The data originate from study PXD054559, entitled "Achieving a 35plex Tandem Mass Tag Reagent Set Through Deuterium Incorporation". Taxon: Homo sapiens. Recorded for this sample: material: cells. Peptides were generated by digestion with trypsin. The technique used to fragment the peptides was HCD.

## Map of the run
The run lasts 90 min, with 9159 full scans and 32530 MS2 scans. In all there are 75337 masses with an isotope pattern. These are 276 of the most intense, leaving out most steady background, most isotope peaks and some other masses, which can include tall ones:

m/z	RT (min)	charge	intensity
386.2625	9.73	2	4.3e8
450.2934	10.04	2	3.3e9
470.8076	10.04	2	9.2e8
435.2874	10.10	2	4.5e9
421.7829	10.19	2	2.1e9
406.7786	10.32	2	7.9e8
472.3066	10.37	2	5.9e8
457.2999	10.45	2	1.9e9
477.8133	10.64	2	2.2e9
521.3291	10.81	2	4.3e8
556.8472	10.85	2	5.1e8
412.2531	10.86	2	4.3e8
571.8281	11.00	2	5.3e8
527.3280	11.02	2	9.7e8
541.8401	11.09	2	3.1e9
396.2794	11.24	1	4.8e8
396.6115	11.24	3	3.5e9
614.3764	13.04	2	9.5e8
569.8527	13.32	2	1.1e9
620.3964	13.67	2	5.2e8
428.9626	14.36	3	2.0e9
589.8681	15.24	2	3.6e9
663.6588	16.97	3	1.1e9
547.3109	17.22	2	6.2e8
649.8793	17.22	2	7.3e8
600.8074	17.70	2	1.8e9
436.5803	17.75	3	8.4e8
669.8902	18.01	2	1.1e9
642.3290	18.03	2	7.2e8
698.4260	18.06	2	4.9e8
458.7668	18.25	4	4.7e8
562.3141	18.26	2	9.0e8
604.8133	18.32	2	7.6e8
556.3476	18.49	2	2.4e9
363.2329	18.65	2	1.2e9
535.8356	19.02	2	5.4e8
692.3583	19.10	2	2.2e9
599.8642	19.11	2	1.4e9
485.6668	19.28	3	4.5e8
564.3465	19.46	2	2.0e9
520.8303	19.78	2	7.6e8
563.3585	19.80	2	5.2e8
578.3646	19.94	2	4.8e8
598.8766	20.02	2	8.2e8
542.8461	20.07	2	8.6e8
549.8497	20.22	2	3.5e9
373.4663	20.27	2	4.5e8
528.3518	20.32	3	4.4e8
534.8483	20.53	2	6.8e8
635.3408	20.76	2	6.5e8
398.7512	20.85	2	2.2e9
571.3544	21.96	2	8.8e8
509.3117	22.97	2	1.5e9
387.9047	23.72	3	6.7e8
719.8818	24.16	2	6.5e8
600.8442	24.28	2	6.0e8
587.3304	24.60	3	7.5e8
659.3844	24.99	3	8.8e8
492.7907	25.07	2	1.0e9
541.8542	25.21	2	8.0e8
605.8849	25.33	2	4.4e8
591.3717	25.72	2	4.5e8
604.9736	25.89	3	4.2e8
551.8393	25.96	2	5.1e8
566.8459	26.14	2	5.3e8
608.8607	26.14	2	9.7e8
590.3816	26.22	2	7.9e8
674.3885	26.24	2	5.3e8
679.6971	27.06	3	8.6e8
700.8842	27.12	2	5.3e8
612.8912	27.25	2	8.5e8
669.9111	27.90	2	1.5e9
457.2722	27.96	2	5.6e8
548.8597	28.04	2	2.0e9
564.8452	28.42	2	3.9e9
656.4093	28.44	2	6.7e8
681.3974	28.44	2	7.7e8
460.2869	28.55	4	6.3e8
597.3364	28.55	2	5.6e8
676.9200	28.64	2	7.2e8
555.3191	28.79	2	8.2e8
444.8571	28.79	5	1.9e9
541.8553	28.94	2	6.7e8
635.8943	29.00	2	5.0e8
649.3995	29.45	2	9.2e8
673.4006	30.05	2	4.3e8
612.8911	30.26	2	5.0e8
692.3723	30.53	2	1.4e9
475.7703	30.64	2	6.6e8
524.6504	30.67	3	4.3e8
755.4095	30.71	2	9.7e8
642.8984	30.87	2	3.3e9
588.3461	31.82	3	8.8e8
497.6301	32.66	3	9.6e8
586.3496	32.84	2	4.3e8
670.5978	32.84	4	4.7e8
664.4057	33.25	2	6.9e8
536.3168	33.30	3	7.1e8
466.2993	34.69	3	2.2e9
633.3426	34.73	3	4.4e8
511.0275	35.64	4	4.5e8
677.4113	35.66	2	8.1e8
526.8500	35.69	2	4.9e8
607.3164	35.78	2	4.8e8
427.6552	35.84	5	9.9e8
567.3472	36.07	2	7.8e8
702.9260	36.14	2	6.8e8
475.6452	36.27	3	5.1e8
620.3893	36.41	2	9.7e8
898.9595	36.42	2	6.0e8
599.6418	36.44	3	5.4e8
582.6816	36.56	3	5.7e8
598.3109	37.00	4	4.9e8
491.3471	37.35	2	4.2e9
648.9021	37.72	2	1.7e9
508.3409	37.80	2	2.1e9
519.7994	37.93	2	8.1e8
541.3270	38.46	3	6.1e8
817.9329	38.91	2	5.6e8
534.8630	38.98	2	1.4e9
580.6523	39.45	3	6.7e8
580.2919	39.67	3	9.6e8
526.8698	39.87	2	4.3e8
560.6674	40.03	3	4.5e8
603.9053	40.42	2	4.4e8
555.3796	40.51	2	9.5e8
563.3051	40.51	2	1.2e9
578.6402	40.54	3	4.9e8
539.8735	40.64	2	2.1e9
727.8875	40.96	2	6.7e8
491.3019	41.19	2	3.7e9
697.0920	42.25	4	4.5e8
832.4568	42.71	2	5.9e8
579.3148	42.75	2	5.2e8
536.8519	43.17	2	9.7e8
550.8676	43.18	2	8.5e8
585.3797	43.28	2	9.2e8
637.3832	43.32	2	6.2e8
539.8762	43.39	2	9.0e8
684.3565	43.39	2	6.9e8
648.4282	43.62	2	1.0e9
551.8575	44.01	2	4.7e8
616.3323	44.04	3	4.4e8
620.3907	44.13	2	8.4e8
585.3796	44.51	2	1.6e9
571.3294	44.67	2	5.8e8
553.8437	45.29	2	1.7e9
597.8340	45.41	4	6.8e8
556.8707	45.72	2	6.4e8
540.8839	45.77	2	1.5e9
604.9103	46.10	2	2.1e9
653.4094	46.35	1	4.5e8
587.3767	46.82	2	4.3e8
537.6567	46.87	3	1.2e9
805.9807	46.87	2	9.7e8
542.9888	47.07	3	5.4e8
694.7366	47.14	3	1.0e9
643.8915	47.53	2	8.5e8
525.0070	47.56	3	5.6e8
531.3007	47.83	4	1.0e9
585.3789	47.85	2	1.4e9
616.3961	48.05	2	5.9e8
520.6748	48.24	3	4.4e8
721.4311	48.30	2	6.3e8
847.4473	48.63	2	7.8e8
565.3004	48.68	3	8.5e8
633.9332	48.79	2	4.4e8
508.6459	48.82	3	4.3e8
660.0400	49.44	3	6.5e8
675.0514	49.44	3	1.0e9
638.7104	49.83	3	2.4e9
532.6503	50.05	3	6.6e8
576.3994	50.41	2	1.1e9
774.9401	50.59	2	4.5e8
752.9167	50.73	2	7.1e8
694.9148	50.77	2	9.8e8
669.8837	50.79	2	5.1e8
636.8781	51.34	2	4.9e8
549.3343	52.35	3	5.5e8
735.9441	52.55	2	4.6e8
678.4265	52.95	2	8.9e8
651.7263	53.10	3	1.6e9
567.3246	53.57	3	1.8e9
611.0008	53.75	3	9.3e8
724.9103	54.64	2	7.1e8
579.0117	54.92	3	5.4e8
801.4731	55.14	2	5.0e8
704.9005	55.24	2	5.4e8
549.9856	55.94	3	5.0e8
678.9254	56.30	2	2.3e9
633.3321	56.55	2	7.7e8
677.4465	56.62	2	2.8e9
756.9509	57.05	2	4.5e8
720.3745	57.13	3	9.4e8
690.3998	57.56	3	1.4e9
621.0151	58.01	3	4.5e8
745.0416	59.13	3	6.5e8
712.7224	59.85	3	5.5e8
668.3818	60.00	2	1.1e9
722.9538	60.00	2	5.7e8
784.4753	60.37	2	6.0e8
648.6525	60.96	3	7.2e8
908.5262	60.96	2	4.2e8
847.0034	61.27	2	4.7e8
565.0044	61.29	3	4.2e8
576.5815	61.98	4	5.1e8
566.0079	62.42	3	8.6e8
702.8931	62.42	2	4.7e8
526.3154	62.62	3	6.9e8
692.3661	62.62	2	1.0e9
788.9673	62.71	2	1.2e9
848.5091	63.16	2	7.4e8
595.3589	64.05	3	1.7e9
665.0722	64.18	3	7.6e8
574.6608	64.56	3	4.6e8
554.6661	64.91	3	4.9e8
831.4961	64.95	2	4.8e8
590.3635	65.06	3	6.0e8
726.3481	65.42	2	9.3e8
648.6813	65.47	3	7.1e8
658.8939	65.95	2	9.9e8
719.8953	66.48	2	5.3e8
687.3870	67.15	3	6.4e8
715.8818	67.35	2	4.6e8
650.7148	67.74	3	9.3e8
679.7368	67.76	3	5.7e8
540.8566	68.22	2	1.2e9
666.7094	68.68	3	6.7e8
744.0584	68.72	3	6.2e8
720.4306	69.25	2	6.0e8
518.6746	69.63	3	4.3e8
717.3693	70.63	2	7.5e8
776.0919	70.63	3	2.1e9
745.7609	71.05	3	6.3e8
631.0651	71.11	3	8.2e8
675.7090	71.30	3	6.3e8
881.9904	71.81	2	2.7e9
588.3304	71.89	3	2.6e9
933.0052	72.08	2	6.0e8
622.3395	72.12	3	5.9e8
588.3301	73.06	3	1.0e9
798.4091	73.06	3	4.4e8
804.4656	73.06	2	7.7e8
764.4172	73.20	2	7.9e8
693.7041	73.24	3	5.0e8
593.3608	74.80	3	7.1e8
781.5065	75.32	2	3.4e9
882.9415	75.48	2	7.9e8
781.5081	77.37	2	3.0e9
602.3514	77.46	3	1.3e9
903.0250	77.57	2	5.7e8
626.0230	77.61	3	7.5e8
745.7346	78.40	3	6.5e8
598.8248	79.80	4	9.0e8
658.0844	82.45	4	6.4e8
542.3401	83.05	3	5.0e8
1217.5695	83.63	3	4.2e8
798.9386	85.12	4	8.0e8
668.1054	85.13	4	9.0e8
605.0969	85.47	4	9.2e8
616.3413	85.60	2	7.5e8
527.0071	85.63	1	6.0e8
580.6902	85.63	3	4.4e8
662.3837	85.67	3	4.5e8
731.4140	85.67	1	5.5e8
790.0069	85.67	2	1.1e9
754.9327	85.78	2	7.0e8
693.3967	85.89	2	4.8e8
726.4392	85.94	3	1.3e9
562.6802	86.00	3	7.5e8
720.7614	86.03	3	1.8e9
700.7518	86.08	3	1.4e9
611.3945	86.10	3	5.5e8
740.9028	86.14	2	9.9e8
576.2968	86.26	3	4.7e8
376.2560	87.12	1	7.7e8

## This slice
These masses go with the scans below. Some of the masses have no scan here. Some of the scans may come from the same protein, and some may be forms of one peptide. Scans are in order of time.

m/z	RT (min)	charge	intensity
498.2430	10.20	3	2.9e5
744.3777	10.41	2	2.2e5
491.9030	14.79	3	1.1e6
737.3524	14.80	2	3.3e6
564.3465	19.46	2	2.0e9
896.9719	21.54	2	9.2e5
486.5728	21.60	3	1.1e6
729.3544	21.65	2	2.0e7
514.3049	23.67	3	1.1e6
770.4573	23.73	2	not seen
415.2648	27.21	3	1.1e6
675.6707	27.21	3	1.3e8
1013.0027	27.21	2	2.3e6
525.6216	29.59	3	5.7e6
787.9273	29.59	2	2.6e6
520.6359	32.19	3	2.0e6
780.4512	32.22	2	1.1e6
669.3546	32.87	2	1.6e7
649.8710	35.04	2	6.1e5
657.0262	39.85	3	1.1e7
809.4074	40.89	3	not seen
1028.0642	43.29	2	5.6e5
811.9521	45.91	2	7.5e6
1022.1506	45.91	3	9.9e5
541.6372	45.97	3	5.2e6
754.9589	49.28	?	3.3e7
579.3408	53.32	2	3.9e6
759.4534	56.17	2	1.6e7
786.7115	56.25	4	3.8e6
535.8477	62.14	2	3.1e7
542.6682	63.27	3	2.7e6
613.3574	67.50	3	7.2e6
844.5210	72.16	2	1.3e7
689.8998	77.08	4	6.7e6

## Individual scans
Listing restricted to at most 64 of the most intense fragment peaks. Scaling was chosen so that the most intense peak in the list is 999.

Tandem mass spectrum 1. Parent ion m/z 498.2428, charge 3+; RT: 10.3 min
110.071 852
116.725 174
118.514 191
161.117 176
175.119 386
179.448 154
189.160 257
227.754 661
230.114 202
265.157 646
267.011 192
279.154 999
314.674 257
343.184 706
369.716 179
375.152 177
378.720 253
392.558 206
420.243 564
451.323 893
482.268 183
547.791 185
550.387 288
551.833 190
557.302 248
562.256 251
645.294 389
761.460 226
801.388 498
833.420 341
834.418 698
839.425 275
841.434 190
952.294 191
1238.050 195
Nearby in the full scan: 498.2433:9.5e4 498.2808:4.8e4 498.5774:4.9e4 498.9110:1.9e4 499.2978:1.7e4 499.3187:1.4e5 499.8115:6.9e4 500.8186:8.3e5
Best hit: [+304.2071]-DHAGVM[+15.9949]GESNR (likely, 70%) / something unlisted (long shot, 30%)
From: Rap1 GTPase-GDP dissociation stimulator 1 (RAP1GDS1, P52306), if the peptide is right
Identified fragments:
b2²⁺ 279.154
H immonium 110.071
b4²⁺ 343.184
b1 420.243
y8-CH4SO 801.388
y6-CH4SO 645.294
y1 175.119
b3²⁺ 314.674
y5 562.256
b2 557.302

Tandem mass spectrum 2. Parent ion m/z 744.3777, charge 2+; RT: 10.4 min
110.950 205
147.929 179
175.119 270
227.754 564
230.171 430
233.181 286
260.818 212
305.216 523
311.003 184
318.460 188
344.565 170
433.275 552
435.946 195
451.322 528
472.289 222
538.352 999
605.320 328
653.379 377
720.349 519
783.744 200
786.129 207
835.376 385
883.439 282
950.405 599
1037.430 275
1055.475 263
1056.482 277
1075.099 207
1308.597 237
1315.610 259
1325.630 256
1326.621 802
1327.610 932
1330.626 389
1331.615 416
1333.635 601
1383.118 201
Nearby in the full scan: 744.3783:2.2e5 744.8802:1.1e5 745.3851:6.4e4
Best hit: [+304.2071]-QGDDDDSK[+304.2071] (near certain, 99%)
From: Pumilio homolog 2 (PUM2, Q8TB72)
Identified fragments:
y2 538.352
b6 950.405
b1 433.275
y1 451.322
intact tag 305.216
b4 720.349
b5 835.376
y3 653.379
b3 605.320
y5 883.439
y7 M+1 1056.482
b7 1037.430
y7 1055.475
b2-H2O 472.289

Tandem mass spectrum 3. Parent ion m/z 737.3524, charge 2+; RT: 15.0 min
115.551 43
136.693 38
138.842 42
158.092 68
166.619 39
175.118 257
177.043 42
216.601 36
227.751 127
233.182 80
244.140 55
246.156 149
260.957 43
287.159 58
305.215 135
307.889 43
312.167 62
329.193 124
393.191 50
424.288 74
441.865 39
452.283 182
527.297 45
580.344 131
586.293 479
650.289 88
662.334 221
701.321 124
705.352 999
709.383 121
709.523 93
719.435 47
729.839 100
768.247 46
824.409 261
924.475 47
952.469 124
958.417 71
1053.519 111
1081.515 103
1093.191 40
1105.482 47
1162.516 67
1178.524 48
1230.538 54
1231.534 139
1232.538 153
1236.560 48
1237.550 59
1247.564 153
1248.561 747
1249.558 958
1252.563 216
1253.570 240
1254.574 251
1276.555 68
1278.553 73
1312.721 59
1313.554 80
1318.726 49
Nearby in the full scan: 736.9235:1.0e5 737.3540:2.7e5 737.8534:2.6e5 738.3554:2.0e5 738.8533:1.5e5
Best hit: [+304.2071]-FQEDQEM[+15.9949]AR (near certain, 99%)
From: Ribosome quality control complex subunit TCF25 (TCF25, Q9BQ70)
Identified fragments:
precursor-CH4SO²⁺ 705.352
y5-CH4SO 586.293
b4 824.409
y1 175.118
b1 452.283
y2 246.156
intact tag 305.215
b2 580.344
y6-CH4SO 701.321
b5 952.469
y3-CH4SO 329.193
b3 709.383
a6 1053.519
b6 1081.515
y5 650.289
a1 424.288
y8-CH4SO 958.417
y1-NH3 158.092
y3 393.191
a5 924.475

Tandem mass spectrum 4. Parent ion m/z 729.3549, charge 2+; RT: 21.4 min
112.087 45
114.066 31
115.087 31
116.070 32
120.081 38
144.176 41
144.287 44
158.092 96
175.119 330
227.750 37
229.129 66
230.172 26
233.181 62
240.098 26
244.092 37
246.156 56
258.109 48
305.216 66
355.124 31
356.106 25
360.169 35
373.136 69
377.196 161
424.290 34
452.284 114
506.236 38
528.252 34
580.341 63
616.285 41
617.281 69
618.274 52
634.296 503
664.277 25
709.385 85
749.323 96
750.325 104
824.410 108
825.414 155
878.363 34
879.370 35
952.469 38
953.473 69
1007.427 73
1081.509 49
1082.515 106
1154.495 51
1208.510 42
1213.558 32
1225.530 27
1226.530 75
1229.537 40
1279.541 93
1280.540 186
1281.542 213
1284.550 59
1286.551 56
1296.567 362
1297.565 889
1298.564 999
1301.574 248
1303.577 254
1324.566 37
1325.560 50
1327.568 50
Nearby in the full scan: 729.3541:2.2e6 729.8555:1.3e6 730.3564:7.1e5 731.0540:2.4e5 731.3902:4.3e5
Against scan 3, the neutral mass is about 15.99 Da lighter. Recurring here: scan 3's b1, b2, b3, b4, b5, b6, y1 and y2. Shifted by that mass: that scan's y3 to 377.196, y5 to 634.296.
Best hit: [+304.2071]-FQEDQEMAR (near certain, 99%)
From: Ribosome quality control complex subunit TCF25 (TCF25, Q9BQ70)
Identified fragments:
y5 634.296
y1 175.119
y3 377.196
b1 452.284
b4 824.410
y6 749.323
y1-NH3 158.092
b3 709.385
internal-QED 373.136
y2-NH3 229.129
intact tag 305.216
b2 580.341
y2 246.156
b6 1081.509
R-NH3 immonium 112.087
y5-H2O 616.285
y4 506.236
b5 952.469
F immonium 120.081
y7 M+1 879.370
y3-NH3 360.169
a1 424.290
y7 878.363
internal-QED-H2O 355.124

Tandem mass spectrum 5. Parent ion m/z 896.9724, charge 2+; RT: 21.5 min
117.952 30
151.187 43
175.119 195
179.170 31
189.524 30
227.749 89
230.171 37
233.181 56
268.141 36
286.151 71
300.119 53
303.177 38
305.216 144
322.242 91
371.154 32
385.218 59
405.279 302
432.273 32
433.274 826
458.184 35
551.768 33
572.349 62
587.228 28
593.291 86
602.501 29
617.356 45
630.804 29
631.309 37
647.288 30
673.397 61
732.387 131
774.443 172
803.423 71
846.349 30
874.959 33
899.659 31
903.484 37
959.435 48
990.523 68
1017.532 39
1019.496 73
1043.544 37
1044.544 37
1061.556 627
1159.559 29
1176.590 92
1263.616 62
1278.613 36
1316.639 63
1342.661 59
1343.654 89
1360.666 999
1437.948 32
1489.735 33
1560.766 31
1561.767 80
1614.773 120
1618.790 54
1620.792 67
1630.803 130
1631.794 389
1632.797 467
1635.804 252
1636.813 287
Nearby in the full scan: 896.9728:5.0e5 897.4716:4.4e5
Best hit: [+304.2071]-QPSDASETTGLVQR (near certain, 99%)
From: Rho guanine nucleotide exchange factor 11 (ARHGEF11, O15085)
Identified fragments:
y13 1360.666
b1 433.274
y10 1061.556
a1 405.279
y1 175.119
y7 774.443
intact tag 305.216
b4 732.387
y11 1176.590
y13-NH3 1343.654
b7 1019.496
b5 803.423
y2-NH3 286.151
y9 990.523
y5 572.349
y12 1263.616
y6 673.397
y3-NH3 385.218
y13-H2O 1342.661
internal-PSD 300.119
b3 617.356
y2 303.177
y10-NH3 1044.544
y10-H2O 1043.544
y8 903.484
b10 1278.613
internal-PSDAS 458.184
internal-PSDA 371.154
y11-NH3 1159.559
internal-PSDASE 587.228

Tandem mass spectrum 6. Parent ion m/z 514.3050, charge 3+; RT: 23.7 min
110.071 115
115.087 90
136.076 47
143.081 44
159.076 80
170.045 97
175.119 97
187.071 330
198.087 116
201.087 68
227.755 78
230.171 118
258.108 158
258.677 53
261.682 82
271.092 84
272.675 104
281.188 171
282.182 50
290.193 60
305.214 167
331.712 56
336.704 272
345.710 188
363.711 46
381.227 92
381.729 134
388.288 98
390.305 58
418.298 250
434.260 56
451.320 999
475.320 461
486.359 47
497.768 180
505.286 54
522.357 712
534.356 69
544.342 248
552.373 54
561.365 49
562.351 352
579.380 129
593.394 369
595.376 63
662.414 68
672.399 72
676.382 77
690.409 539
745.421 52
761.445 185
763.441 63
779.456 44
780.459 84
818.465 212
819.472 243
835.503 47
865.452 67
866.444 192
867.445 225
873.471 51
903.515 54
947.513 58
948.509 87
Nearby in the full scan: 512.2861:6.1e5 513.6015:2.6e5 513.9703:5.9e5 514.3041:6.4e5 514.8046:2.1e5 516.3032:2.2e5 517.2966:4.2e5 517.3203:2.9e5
Best hit: [+304.2071]-LGSQAGEAAK[+304.2071] with an M+1 precursor (near certain, 99%)
From: Transcription factor HES-1 (HES1, Q14469)
Identified fragments:
y1 451.320
y2 522.357
b4 690.409
b2 475.320
y3 593.394
b3 562.351
internal-GE 187.071
b1 418.298
b3-H2O 544.342
b6 M+1 819.472
b6 818.465
b5 761.445
intact tag 305.214
internal-AGE 258.108
y5-H2O²⁺ M+1 381.729
y5-H2O²⁺ 381.227
internal-AA-CO 115.087
b7 M+1 948.509
y5 M+1 780.459
y2²⁺ 261.682
internal-GE-CO 159.076
b4-H2O 672.399
a3 534.356
a4 662.414
internal-EA 201.087
b7 947.513
a1 390.305
internal-AA 143.081
y5 779.456

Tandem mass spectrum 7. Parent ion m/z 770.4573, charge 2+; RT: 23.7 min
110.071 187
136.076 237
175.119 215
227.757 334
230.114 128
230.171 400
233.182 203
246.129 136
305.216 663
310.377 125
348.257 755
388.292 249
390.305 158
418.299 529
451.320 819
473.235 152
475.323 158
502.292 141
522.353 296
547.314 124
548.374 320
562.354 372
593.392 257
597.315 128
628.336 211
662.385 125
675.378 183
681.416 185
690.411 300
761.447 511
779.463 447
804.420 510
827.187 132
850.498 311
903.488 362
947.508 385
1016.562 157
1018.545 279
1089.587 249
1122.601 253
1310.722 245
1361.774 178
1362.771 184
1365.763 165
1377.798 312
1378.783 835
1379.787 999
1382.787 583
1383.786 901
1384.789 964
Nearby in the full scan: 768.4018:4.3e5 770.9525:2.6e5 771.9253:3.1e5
Best hit: [+304.2071]-LGSQAGEAAK[+304.2071] (very likely, 90%)
From: Transcription factor HES-1 (HES1, Q14469)
Identified fragments:
y1 451.320
intact tag 305.216
b1 418.299
b5 761.447
y5 779.463
b7 947.508
b3 562.354
y6 850.498
b4 690.411
y2 522.353
b8 1018.545
y3 593.392
y9 1122.601
b9 1089.587
a1 390.305
b2 475.323

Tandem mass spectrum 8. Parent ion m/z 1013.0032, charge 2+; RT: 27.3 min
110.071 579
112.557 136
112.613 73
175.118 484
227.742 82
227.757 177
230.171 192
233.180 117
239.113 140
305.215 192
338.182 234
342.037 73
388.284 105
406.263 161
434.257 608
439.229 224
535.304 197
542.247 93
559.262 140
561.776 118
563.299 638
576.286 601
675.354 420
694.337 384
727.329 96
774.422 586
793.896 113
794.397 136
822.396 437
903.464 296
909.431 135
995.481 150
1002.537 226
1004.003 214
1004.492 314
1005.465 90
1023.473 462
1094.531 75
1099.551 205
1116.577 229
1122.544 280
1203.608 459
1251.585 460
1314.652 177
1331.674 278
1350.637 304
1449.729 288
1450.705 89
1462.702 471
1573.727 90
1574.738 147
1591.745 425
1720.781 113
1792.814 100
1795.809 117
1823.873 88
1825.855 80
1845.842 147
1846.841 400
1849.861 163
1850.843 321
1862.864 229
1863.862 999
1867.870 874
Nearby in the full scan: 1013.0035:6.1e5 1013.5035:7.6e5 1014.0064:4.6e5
Best hit: [+304.2071]-EEMQSNVEVVHTYR (near certain, 99%)
From: Protein NDRG1 (NDRG1, Q92597)
Identified fragments:
b2 563.299
b1 434.257
y4 576.286
y6 774.422
H immonium 110.071
y1 175.118
y12 1462.702
b6 1023.473
b8 1251.585
y10 1203.608
b4 822.396
y13 1591.745
y5 675.354
b3 694.337
precursor-NH3²⁺ 1004.492
b9 1350.637
y7 903.464
b10 1449.729
b7 1122.544
y11 1331.674
y2 338.182
y9 1116.577
y8 1002.537
y3 439.229
precursor-H2O²⁺ 1004.003
y9-NH3 1099.551
a2 535.304
intact tag 305.215
y11-NH3 1314.652
a1 406.263
a6 995.481
y13-NH3 1574.738
internal-HT 239.113
y4-NH3 559.262
a4 794.397
b5 909.431
b11²⁺ 793.896
y13-H2O 1573.727
b6-H2O 1005.465

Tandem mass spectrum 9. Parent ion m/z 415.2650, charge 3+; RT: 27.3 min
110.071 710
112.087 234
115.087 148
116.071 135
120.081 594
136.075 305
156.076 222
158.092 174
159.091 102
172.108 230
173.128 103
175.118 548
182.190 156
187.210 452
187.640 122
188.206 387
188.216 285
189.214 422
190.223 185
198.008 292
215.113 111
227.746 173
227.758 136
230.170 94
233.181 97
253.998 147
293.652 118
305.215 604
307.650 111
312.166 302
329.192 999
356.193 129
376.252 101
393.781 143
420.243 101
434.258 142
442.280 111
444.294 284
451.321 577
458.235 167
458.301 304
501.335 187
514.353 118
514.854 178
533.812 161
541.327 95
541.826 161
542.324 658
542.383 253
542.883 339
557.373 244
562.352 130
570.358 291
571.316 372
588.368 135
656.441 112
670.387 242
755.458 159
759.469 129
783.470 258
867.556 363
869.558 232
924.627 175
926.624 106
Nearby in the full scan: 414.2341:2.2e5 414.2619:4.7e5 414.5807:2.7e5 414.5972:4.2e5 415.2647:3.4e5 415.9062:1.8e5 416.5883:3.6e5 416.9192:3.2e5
Best hit: [+304.2071]-RLVLEPGR (near certain, 99%)
From: Serine/threonine-protein kinase TBK1 (TBK1, Q9UHD2)
Identified fragments:
y3 329.192
intact tag 305.215
y1 175.118
y5 571.316
b5²⁺ 458.301
y3-NH3 312.166
y7 783.470
b2-NH3 557.373
y6 670.387
R-NH3 immonium 112.087
y1-NH3 158.092
y4 458.235
b4²⁺ 393.781
b3-NH3 656.441
y2-NH3 215.113

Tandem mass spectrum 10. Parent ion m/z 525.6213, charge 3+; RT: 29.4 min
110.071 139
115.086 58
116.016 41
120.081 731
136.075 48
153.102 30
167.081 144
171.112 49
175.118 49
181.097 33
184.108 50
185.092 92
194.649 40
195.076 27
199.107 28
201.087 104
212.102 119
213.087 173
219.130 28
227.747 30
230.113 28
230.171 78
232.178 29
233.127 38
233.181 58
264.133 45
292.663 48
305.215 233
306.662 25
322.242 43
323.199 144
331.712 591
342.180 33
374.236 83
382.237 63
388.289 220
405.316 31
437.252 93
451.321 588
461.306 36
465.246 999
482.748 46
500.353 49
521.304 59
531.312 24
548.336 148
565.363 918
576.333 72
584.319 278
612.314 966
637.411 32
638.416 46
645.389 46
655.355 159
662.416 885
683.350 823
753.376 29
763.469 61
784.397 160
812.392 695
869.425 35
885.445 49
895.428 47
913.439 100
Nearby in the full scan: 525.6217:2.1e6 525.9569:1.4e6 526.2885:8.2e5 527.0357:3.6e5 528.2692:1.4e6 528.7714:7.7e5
Best hit: [+304.2071]-C[+57.0215]FAETPNK[+304.2071] (near certain, 99%)
From: 116 kDa U5 small nuclear ribonucleoprotein component (EFTUD2, Q15029)
Identified fragments:
b1 465.246
b2 612.314
y2 565.363
y3 662.416
b3 683.350
F immonium 120.081
b4 812.392
y3²⁺ 331.712
y1 451.321
a2 584.319
intact tag 305.215
a4 784.397
a3 655.355
y2-NH3 548.336
y3-NH3²⁺ 323.199
internal-PN 212.102
internal-AE 201.087
b5 913.439
a1 437.252
y4²⁺ 382.237
y4 763.469
internal-PN-CO 184.108
a5 885.445
internal-TP-CO 171.112
b5-H2O 895.428
y3-NH3 645.389
internal-TP-H2O 181.097
internal-TP 199.107

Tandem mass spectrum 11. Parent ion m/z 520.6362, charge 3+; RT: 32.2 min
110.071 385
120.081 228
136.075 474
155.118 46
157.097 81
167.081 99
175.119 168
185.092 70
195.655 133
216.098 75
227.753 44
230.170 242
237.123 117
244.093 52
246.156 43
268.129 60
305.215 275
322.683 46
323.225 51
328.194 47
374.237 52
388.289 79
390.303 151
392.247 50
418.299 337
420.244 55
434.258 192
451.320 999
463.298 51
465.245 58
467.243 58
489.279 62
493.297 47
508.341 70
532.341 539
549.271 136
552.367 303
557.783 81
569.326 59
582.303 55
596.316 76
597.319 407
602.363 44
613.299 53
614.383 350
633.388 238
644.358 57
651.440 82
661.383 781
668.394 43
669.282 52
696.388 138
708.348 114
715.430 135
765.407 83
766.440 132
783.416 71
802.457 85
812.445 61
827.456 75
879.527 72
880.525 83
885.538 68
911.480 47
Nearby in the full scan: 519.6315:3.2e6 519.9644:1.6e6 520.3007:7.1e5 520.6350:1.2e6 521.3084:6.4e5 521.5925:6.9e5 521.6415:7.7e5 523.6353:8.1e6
Best hit: [+304.2071]-INEPSTYK[+304.2071] (near certain, 98%)
From: DBF4-type zinc finger-containing protein 2 (ZDBF2, Q9HCK1)
Identified fragments:
y1 451.320
b3 661.383
b2 532.341
Y immonium 136.075
y2 614.383
b1 418.299
intact tag 305.215
a3 633.388
a1 390.303
y3 715.430
internal-PS-H2O 167.081
y4 802.457
internal-PS-CO 157.097
b5-H2O 827.456
internal-NE-CO 216.098
internal-PS 185.092
b3-NH3 644.358
internal-NE 244.093

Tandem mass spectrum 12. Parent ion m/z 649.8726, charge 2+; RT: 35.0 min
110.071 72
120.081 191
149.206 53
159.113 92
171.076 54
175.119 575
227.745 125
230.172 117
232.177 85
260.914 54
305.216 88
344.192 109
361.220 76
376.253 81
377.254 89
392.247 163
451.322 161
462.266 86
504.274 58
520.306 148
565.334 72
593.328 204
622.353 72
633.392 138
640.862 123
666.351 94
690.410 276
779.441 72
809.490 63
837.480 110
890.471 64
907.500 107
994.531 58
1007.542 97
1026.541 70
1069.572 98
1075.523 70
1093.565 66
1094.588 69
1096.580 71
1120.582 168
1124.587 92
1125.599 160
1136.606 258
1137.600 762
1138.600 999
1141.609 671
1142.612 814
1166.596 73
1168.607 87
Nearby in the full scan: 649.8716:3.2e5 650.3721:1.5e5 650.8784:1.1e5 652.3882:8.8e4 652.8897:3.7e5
Best hit: [+304.2071]-SQLGFTSVR (near certain, 99%)
From: Low-density lipoprotein receptor-related protein 12 (LRP12, Q9Y561)
Identified fragments:
y1 175.119
b4 690.410
F immonium 120.081
b1 392.247
b2 520.306
b3 633.392
precursor-H2O²⁺ 640.862
b5 837.480
y3-NH3 344.192
y8 907.500
b7-H2O 1007.542
y6 666.351
intact tag 305.216
y4 462.266
y3 361.220
y7 779.441
y8-NH3 890.471
a5 809.490

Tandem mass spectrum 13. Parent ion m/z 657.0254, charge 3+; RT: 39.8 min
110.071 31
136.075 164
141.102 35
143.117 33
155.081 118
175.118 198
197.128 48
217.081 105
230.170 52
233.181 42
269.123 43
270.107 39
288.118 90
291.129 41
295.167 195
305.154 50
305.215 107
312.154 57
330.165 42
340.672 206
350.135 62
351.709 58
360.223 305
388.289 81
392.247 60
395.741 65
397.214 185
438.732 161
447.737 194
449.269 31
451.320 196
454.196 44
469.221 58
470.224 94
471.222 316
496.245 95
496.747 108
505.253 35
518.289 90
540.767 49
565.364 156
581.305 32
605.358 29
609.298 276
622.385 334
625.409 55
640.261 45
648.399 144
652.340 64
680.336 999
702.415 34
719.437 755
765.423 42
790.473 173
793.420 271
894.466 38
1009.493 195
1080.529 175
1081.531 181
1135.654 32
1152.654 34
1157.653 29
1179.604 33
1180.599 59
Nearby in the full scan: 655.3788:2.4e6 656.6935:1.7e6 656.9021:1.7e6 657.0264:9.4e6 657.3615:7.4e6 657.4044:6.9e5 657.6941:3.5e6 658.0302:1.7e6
Best hit: [+304.2071]-SGC[+57.0215]ALTDAVAPGNK[+304.2071] (near certain, 99%)
From: Ribosome quality control complex subunit TCF25 (TCF25, Q9BQ70)
Identified fragments:
b4 680.336
y4 719.437
y3 622.385
y4²⁺ 360.223
b3 609.298
b5 793.420
y1 451.320
b7 1009.493
b8 M+1 1081.531
b8 1080.529
y5 790.473
y2 565.364
internal-PG 155.081
intact tag 305.215
internal-TD 217.081
internal-TDA 288.118
y5²⁺ 395.741
a4 652.340
b1 392.247
y4-NH3²⁺ 351.709
internal-LTD-H2O 312.154
internal-PGN 269.123
a5 765.423
internal-LTD 330.165
internal-TDA-H2O 270.107
b6 894.466
y4-NH3 702.415
b9 1179.604
a3 581.305
b2 449.269
y3-NH3 605.358

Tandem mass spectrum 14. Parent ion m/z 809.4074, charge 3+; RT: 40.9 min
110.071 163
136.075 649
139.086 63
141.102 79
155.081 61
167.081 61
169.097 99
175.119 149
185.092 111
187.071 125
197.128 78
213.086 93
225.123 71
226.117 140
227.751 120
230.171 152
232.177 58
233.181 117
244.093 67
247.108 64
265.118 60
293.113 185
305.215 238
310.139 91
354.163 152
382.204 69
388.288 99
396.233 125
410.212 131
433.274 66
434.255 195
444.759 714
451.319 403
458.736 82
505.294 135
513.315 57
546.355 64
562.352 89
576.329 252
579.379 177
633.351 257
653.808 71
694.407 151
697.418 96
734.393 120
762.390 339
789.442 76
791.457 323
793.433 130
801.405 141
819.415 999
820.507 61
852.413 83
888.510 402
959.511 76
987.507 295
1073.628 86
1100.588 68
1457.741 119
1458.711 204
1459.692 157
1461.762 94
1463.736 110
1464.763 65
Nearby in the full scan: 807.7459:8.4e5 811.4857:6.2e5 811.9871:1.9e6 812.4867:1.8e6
Best hit: none found

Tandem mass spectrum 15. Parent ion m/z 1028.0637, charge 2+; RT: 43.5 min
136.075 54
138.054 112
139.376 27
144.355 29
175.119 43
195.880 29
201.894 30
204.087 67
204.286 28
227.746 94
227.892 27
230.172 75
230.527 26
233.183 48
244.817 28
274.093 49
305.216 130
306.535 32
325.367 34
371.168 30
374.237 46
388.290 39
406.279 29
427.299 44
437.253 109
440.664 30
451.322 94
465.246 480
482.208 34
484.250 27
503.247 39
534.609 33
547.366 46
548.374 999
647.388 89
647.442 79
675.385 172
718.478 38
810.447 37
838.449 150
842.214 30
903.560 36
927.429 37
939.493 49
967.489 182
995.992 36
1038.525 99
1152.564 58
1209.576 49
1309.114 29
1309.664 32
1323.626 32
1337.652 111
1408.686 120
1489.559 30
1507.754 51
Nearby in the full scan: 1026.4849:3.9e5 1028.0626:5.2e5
Best hit: [+304.2071]-C[+57.0215]PLYEANGQAVPK[+304.2071] (near certain, 99%)
From: Lysine-specific histone demethylase 1A (KDM1A, O60341)
Identified fragments:
y2 548.374
b1 465.246
b5 967.489
b3 675.385
b4 838.449
intact tag 305.216
b10 1408.686
b9 1337.652
a1 437.253
b6 1038.525
y1 451.322
a3 647.388
y3 647.442
b7 1152.564
Y immonium 136.075
b11 1507.754
a5 939.493
internal-PLYE 503.247
y4 718.478
a4 810.447
y6 903.560
internal-ANGQ 371.168

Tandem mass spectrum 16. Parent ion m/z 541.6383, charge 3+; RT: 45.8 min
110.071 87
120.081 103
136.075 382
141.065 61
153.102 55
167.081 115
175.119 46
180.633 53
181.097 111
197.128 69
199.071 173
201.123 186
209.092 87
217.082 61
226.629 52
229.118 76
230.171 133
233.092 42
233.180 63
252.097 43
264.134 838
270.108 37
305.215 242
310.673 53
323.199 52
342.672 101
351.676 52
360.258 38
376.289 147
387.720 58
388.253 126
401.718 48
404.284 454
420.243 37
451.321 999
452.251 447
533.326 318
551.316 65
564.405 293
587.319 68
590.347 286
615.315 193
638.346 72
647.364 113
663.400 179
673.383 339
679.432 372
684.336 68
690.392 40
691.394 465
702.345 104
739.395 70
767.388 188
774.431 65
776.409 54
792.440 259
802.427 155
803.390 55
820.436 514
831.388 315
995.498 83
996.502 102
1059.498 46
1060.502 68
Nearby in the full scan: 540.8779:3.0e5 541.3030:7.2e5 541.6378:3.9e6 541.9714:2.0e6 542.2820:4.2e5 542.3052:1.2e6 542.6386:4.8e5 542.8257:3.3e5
Best hit: [+304.2071]-M[+15.9949]YSEIDIK[+304.2071] (near certain, 99%)
From: 116 kDa U5 small nuclear ribonucleoprotein component (EFTUD2, Q15029)
Identified fragments:
y1 451.321
b1 452.251
Y immonium 136.075
y3 679.432
b4 831.388
y2 564.405
intact tag 305.215
b2 615.315
b4-CH4SO 767.388
y4-NH3²⁺ 388.253
b3 702.345
b6-CH4SO M+1 996.502
b6-CH4SO 995.498
b3-CH4SO 638.346
a2 587.319
b3-H2O 684.336
b2-CH4SO 551.316
a4 803.390
b6 1059.498

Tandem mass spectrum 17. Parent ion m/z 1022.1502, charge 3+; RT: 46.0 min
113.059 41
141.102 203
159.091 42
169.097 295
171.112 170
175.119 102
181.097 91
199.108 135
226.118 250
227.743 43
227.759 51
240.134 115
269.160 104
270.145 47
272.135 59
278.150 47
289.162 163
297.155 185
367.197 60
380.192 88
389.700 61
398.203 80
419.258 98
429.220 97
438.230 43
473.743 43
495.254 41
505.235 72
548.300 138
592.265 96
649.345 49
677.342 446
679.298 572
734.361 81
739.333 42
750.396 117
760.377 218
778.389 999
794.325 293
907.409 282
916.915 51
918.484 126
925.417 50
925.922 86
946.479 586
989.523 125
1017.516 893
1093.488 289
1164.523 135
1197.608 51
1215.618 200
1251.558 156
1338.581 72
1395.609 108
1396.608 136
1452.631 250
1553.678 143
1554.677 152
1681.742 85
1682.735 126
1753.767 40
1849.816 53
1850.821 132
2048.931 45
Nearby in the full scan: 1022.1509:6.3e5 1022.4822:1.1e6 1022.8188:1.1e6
Best hit: [+304.2071]-NEETPAAPTPAGATGGSSAWLDSSSENR (near certain, 99%)
From: Mitochondrial antiviral-signaling protein (MAVS, Q7Z434)
Identified fragments:
b4 778.389
b7 1017.516
b6 946.479
y6 679.298
b3 677.342
internal-PA 169.097
y7 794.325
y9 1093.488
y8 907.409
internal-PAG 226.118
y14 1452.631
b4-H2O 760.377
internal-PA-CO 141.102
b9 1215.618
internal-PAGA 297.155
internal-TP-CO 171.112
y2 289.162
y11 1251.558
y15 M+1 1554.677
y15 1553.678
b2 548.300
y13 M+1 1396.608
y10 1164.523
internal-TP 199.108
y17 M+1 1682.735
a6 918.484
a7 989.523
a4 750.396
internal-PAA 240.134
y13 1395.609
y1 175.119
b1 419.258
y5 592.265
internal-TP-H2O 181.097
y19²⁺ M+1 925.922
y17 1681.742
internal-PAGAT 398.203
y4 505.235
y12 1338.581
internal-APTP 367.197
y2-NH3 272.135
y19 1849.816
b9-H2O 1197.608
y19²⁺ 925.417
a3 649.345
internal-TPA 270.145
internal-PAAPT 438.230
W immonium 159.091
internal-PTPAGA 495.254

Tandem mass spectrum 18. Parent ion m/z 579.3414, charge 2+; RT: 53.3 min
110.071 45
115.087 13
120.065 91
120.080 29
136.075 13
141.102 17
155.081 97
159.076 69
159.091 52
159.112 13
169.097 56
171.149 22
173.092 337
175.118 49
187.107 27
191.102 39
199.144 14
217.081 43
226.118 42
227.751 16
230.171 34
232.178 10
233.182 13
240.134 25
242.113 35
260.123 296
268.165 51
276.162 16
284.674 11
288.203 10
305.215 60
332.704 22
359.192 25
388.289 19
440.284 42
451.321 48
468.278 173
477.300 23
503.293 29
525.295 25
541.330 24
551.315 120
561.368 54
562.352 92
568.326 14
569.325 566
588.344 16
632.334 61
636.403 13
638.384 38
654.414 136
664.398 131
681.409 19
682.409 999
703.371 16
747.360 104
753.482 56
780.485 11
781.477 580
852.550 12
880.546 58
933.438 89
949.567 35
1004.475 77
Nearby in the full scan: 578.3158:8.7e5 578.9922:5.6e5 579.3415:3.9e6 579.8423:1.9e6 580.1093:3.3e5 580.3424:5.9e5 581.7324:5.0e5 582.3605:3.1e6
Best hit: [+304.2071]-YTIVVSAT (near certain, 99%)
From: ATP synthase F(1) complex subunit alpha, mitochondrial (ATP5F1A, P25705)
Identified fragments:
b3 682.409
b4 781.477
b2 569.325
y2-H2O 173.092
y3-H2O 260.123
b1 468.278
a3 654.414
b3-H2O 664.398
b2-H2O 551.315
y1 120.065
internal-SA 159.076
intact tag 305.215
b5 880.546
internal-VS-H2O 169.097
a4 753.482
a1 440.284
y2 191.102
b6-H2O 949.567
internal-VS 187.107
y4-H2O 359.192
a2 541.330
internal-VV-CO 171.149
internal-VV 199.144
internal-VS-CO 159.112
Y immonium 136.075
a5 852.550

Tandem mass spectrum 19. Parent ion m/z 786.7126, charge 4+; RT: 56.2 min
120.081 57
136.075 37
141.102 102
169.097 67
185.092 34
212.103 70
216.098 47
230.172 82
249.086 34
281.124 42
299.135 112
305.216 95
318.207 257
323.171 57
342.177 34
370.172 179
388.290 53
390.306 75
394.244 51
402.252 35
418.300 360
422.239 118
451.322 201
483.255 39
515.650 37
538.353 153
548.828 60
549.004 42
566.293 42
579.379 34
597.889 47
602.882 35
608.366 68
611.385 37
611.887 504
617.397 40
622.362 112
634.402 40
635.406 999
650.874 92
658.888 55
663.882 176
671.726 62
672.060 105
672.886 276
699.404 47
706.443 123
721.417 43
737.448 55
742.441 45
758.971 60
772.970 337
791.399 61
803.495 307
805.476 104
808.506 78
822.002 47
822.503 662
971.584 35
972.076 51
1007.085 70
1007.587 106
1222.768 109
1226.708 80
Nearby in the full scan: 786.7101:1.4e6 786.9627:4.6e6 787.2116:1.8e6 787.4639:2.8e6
Best hit: [+304.2071]-LPTSSK[+304.2071]PPGAVPSNALTNPAPSK[+304.2071] (near certain, 99%)
From: Mitochondrial antiviral-signaling protein (MAVS, Q7Z434)
Identified fragments:
y3 635.406
b11²⁺ 822.503
b6²⁺ 611.887
b1 418.300
b10²⁺ 772.970
y5 803.495
y3²⁺ 318.207
y1 451.322
internal-PSNA 370.172
y2 538.353
y4 706.443
internal-PPGAV 422.239
internal-PSN 299.135
b6 1222.768
b15²⁺ M+1 1007.587
internal-PTSSK[+304.2071] 805.476
internal-PA-CO 141.102
intact tag 305.216
a1 390.306
internal-NP 212.103
b15²⁺ 1007.085
internal-PA 169.097
internal-PPGA 323.171
b9²⁺ 737.448
internal-TN 216.098
internal-PSN-H2O 281.124
y3-H2O 617.397
internal-PSNAL 483.255
b6-H2O²⁺ 602.882
y5²⁺ 402.252
internal-PS 185.092

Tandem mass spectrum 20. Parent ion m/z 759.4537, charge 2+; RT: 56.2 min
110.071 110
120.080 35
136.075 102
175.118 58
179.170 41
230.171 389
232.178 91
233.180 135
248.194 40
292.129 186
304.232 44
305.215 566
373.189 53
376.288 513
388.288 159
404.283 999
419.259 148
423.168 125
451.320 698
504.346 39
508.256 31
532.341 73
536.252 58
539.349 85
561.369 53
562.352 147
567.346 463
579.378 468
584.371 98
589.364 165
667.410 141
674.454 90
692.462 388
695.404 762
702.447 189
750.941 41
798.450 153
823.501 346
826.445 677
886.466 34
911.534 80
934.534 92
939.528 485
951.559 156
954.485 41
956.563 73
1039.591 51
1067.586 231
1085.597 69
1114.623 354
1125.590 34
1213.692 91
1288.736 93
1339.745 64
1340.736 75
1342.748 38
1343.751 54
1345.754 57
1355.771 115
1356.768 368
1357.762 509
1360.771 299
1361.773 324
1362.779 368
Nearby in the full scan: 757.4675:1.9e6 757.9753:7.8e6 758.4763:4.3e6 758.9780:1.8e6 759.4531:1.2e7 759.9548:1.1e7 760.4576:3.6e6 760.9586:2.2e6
Best hit: [+304.2071]-VYQMLQK[+304.2071] (near certain, 99%)
From: Receptor-interacting serine/threonine-protein kinase 1 (RIPK1, Q13546)
Identified fragments:
b1 404.283
b3 695.404
y1 451.320
b4 826.445
intact tag 305.215
a1 376.288
b5 939.528
y2 579.378
b2 567.346
y3 692.462
y6 1114.623
y4 823.501
b6 1067.586
internal-YQ 292.129
y5 951.559
a4 798.450
y2-NH3 562.352
a3 667.410
internal-YQM 423.168
Y immonium 136.075
y5-NH3 934.534
y3-H2O 674.454
a2 539.349
a5 911.534
internal-YQML 536.252
internal-QML 373.189
y2-H2O 561.369
a6 1039.591
precursor-NH3²⁺ 750.941

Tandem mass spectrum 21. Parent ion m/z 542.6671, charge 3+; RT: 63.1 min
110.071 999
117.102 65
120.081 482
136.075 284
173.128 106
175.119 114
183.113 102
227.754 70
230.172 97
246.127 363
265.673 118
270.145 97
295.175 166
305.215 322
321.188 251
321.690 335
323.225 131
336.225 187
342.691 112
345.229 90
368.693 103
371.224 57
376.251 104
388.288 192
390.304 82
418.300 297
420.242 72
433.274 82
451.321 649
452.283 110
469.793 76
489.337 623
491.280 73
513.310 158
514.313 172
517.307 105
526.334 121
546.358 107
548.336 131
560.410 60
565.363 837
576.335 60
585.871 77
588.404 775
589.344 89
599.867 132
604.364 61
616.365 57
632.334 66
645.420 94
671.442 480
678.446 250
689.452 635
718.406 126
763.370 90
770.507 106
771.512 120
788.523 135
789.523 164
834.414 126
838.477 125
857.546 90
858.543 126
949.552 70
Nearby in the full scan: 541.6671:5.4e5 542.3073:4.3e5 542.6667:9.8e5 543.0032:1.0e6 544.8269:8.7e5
Best hit: [+304.2071]-LAVTVC[+57.0215]INK[+304.2071] (near certain, 99%)
From: 116 kDa U5 small nuclear ribonucleoprotein component (EFTUD2, Q15029)
Identified fragments:
y2 565.363
b3 588.404
y1 451.321
b4 689.452
b2 489.337
b4-H2O 671.442
intact tag 305.215
b1 418.300
y3 678.446
b5 788.523
y2-NH3 548.336
y4 838.477
b5-H2O 770.507
a1 390.304
a3 560.410

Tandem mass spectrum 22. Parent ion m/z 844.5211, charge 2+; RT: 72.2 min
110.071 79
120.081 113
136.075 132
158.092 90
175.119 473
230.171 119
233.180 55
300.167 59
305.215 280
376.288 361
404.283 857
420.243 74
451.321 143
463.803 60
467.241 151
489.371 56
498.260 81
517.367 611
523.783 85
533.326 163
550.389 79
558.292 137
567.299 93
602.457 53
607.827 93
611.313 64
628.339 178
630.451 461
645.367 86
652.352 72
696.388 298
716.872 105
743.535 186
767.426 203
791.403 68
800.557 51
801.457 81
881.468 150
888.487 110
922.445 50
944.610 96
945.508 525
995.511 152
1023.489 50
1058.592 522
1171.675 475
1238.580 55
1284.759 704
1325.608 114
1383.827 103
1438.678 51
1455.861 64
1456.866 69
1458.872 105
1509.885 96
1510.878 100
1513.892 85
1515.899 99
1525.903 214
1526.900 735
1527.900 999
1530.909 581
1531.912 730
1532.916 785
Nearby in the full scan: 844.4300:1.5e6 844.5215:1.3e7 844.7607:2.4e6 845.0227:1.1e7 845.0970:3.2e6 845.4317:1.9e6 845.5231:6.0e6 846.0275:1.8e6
Best hit: [+304.2071]-VIIIGSGVSGLAAAR (near certain, 99%)
From: Lysine-specific histone demethylase 1A (KDM1A, O60341)
Identified fragments:
b1 404.283
y14 1284.759
b2 517.367
y11 945.508
y12 1058.592
y13 1171.675
y1 175.119
b3 630.451
a1 376.288
intact tag 305.215
b4 743.535
y7-NH3 628.339
y10 888.487
b7 944.610
y1-NH3 158.092
y7 645.367
y9 801.457
y3-NH3 300.167
a2 489.371
a3 602.457
b5 800.557

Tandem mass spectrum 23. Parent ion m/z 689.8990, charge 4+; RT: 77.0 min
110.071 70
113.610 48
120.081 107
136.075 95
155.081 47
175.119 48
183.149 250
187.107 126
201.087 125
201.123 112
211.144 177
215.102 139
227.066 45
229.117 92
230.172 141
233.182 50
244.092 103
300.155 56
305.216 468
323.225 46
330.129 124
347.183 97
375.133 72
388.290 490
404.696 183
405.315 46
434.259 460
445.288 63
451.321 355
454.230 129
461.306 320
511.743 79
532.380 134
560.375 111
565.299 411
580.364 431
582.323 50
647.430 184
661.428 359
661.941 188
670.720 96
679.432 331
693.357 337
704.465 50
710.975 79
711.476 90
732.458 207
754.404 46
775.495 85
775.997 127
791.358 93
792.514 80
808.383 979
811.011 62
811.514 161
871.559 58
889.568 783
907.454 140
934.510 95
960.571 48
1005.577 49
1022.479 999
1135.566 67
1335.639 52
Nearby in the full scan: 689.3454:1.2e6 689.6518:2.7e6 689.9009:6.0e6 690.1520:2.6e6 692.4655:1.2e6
Best hit: [+304.2071]-EMQDVDLAEVK[+304.2071]PLVEK[+304.2071] with an M+1 precursor (near certain, 99%)
From: Protein NDRG1 (NDRG1, Q92597)
Identified fragments:
b6 1022.479
b4 808.383
y5 889.568
intact tag 305.216
b1 434.259
y2 580.364
b2 565.299
y1 451.321
b3 693.357
y3 679.432
internal-PL-CO 183.149
internal-AEVK[+304.2071] 732.458
internal-PL 211.144
y9²⁺ M+1 811.514
b5 907.454
internal-DV 215.102
internal-VK[+304.2071] 532.380
y8²⁺ M+1 775.997
internal-DV-CO 187.107
internal-AE 201.087
internal-DVD 330.129
internal-DL-CO 201.123
internal-QD 244.092
b4-NH3 791.358
internal-DL 229.117
y7²⁺ M+1 711.476
y8²⁺ 775.495
y4 792.514
y7²⁺ 710.975
internal-MQD 375.133
b7 1135.566
y5²⁺ 445.288
y9²⁺ 811.011
y5-H2O 871.559
internal-DLA 300.155
b9 1335.639

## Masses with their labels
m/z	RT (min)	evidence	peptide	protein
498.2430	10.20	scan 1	[+304.2071]-DHAGVM[+15.9949]GESNR (uncertain)	RAP1GDS1, if the peptide is right
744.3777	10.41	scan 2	[+304.2071]-QGDDDDSK[+304.2071]	PUM2
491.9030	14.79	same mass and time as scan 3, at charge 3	[+304.2071]-FQEDQEM[+15.9949]AR	TCF25
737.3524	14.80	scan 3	[+304.2071]-FQEDQEM[+15.9949]AR	TCF25
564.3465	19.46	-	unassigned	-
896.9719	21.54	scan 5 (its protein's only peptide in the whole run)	[+304.2071]-QPSDASETTGLVQR	ARHGEF11 (rests on one peptide)
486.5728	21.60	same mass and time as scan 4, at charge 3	[+304.2071]-FQEDQEMAR	TCF25
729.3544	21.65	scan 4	[+304.2071]-FQEDQEMAR	TCF25
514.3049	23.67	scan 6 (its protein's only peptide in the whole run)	[+304.2071]-LGSQAGEAAK[+304.2071] with an M+1 precursor	HES1 (rests on one peptide)
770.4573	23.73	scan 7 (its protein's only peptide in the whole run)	[+304.2071]-LGSQAGEAAK[+304.2071]	HES1 (rests on one peptide)
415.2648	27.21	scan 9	[+304.2071]-RLVLEPGR	TBK1
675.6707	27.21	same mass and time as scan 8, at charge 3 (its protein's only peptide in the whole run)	[+304.2071]-EEMQSNVEVVHTYR	NDRG1 (rests on one peptide)
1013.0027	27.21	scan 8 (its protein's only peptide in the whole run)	[+304.2071]-EEMQSNVEVVHTYR	NDRG1 (rests on one peptide)
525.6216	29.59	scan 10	[+304.2071]-C[+57.0215]FAETPNK[+304.2071]	EFTUD2
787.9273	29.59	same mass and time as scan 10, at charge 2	[+304.2071]-C[+57.0215]FAETPNK[+304.2071]	EFTUD2
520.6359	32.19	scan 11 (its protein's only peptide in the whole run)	[+304.2071]-INEPSTYK[+304.2071]	ZDBF2 (rests on one peptide)
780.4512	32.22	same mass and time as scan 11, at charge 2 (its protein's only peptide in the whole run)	[+304.2071]-INEPSTYK[+304.2071]	ZDBF2 (rests on one peptide)
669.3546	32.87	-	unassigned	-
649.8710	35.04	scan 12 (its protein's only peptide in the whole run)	[+304.2071]-SQLGFTSVR	LRP12 (rests on one peptide)
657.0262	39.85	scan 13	[+304.2071]-SGC[+57.0215]ALTDAVAPGNK[+304.2071]	TCF25
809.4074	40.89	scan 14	unassigned	-
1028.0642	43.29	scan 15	[+304.2071]-C[+57.0215]PLYEANGQAVPK[+304.2071]	KDM1A
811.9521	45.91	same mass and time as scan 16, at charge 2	[+304.2071]-M[+15.9949]YSEIDIK[+304.2071]	EFTUD2
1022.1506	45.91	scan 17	[+304.2071]-NEETPAAPTPAGATGGSSAWLDSSSENR	MAVS
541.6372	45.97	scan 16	[+304.2071]-M[+15.9949]YSEIDIK[+304.2071]	EFTUD2
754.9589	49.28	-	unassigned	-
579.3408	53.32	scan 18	[+304.2071]-YTIVVSAT	ATP5F1A
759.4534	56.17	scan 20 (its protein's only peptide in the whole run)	[+304.2071]-VYQMLQK[+304.2071]	RIPK1 (rests on one peptide)
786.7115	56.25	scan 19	[+304.2071]-LPTSSK[+304.2071]PPGAVPSNALTNPAPSK[+304.2071]	MAVS
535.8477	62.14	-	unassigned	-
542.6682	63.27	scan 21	[+304.2071]-LAVTVC[+57.0215]INK[+304.2071]	EFTUD2
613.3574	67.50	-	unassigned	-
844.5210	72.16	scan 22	[+304.2071]-VIIIGSGVSGLAAAR	KDM1A
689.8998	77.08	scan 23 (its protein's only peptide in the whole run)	[+304.2071]-EMQDVDLAEVK[+304.2071]PLVEK[+304.2071] with an M+1 precursor	NDRG1 (rests on one peptide)

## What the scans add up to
- Scans 3, 4 and 13: 2 peptides of Ribosome quality control complex subunit TCF25 (TCF25, Q9BQ70). These scans cover residues 81-94 and 298-306 of its 676 residues.
- Scans 8 and 23: 2 peptides of Protein NDRG1 (NDRG1, Q92597). These scans cover residues 4-19 and 199-212 of its 394 residues.
- Scans 10, 16 and 21: 3 peptides of 116 kDa U5 small nuclear ribonucleoprotein component (EFTUD2, Q15029). These scans cover residues 251-259, 647-654 and 674-681 of its 972 residues.
- Scans 15 and 22: 2 peptides of Lysine-specific histone demethylase 1A (KDM1A, O60341). These scans cover residues 281-295 and 360-372 of its 852 residues.
- Scans 17 and 19: 2 peptides of Mitochondrial antiviral-signaling protein (MAVS, Q7Z434). These scans cover residues 326-348 and 385-412 of its 540 residues.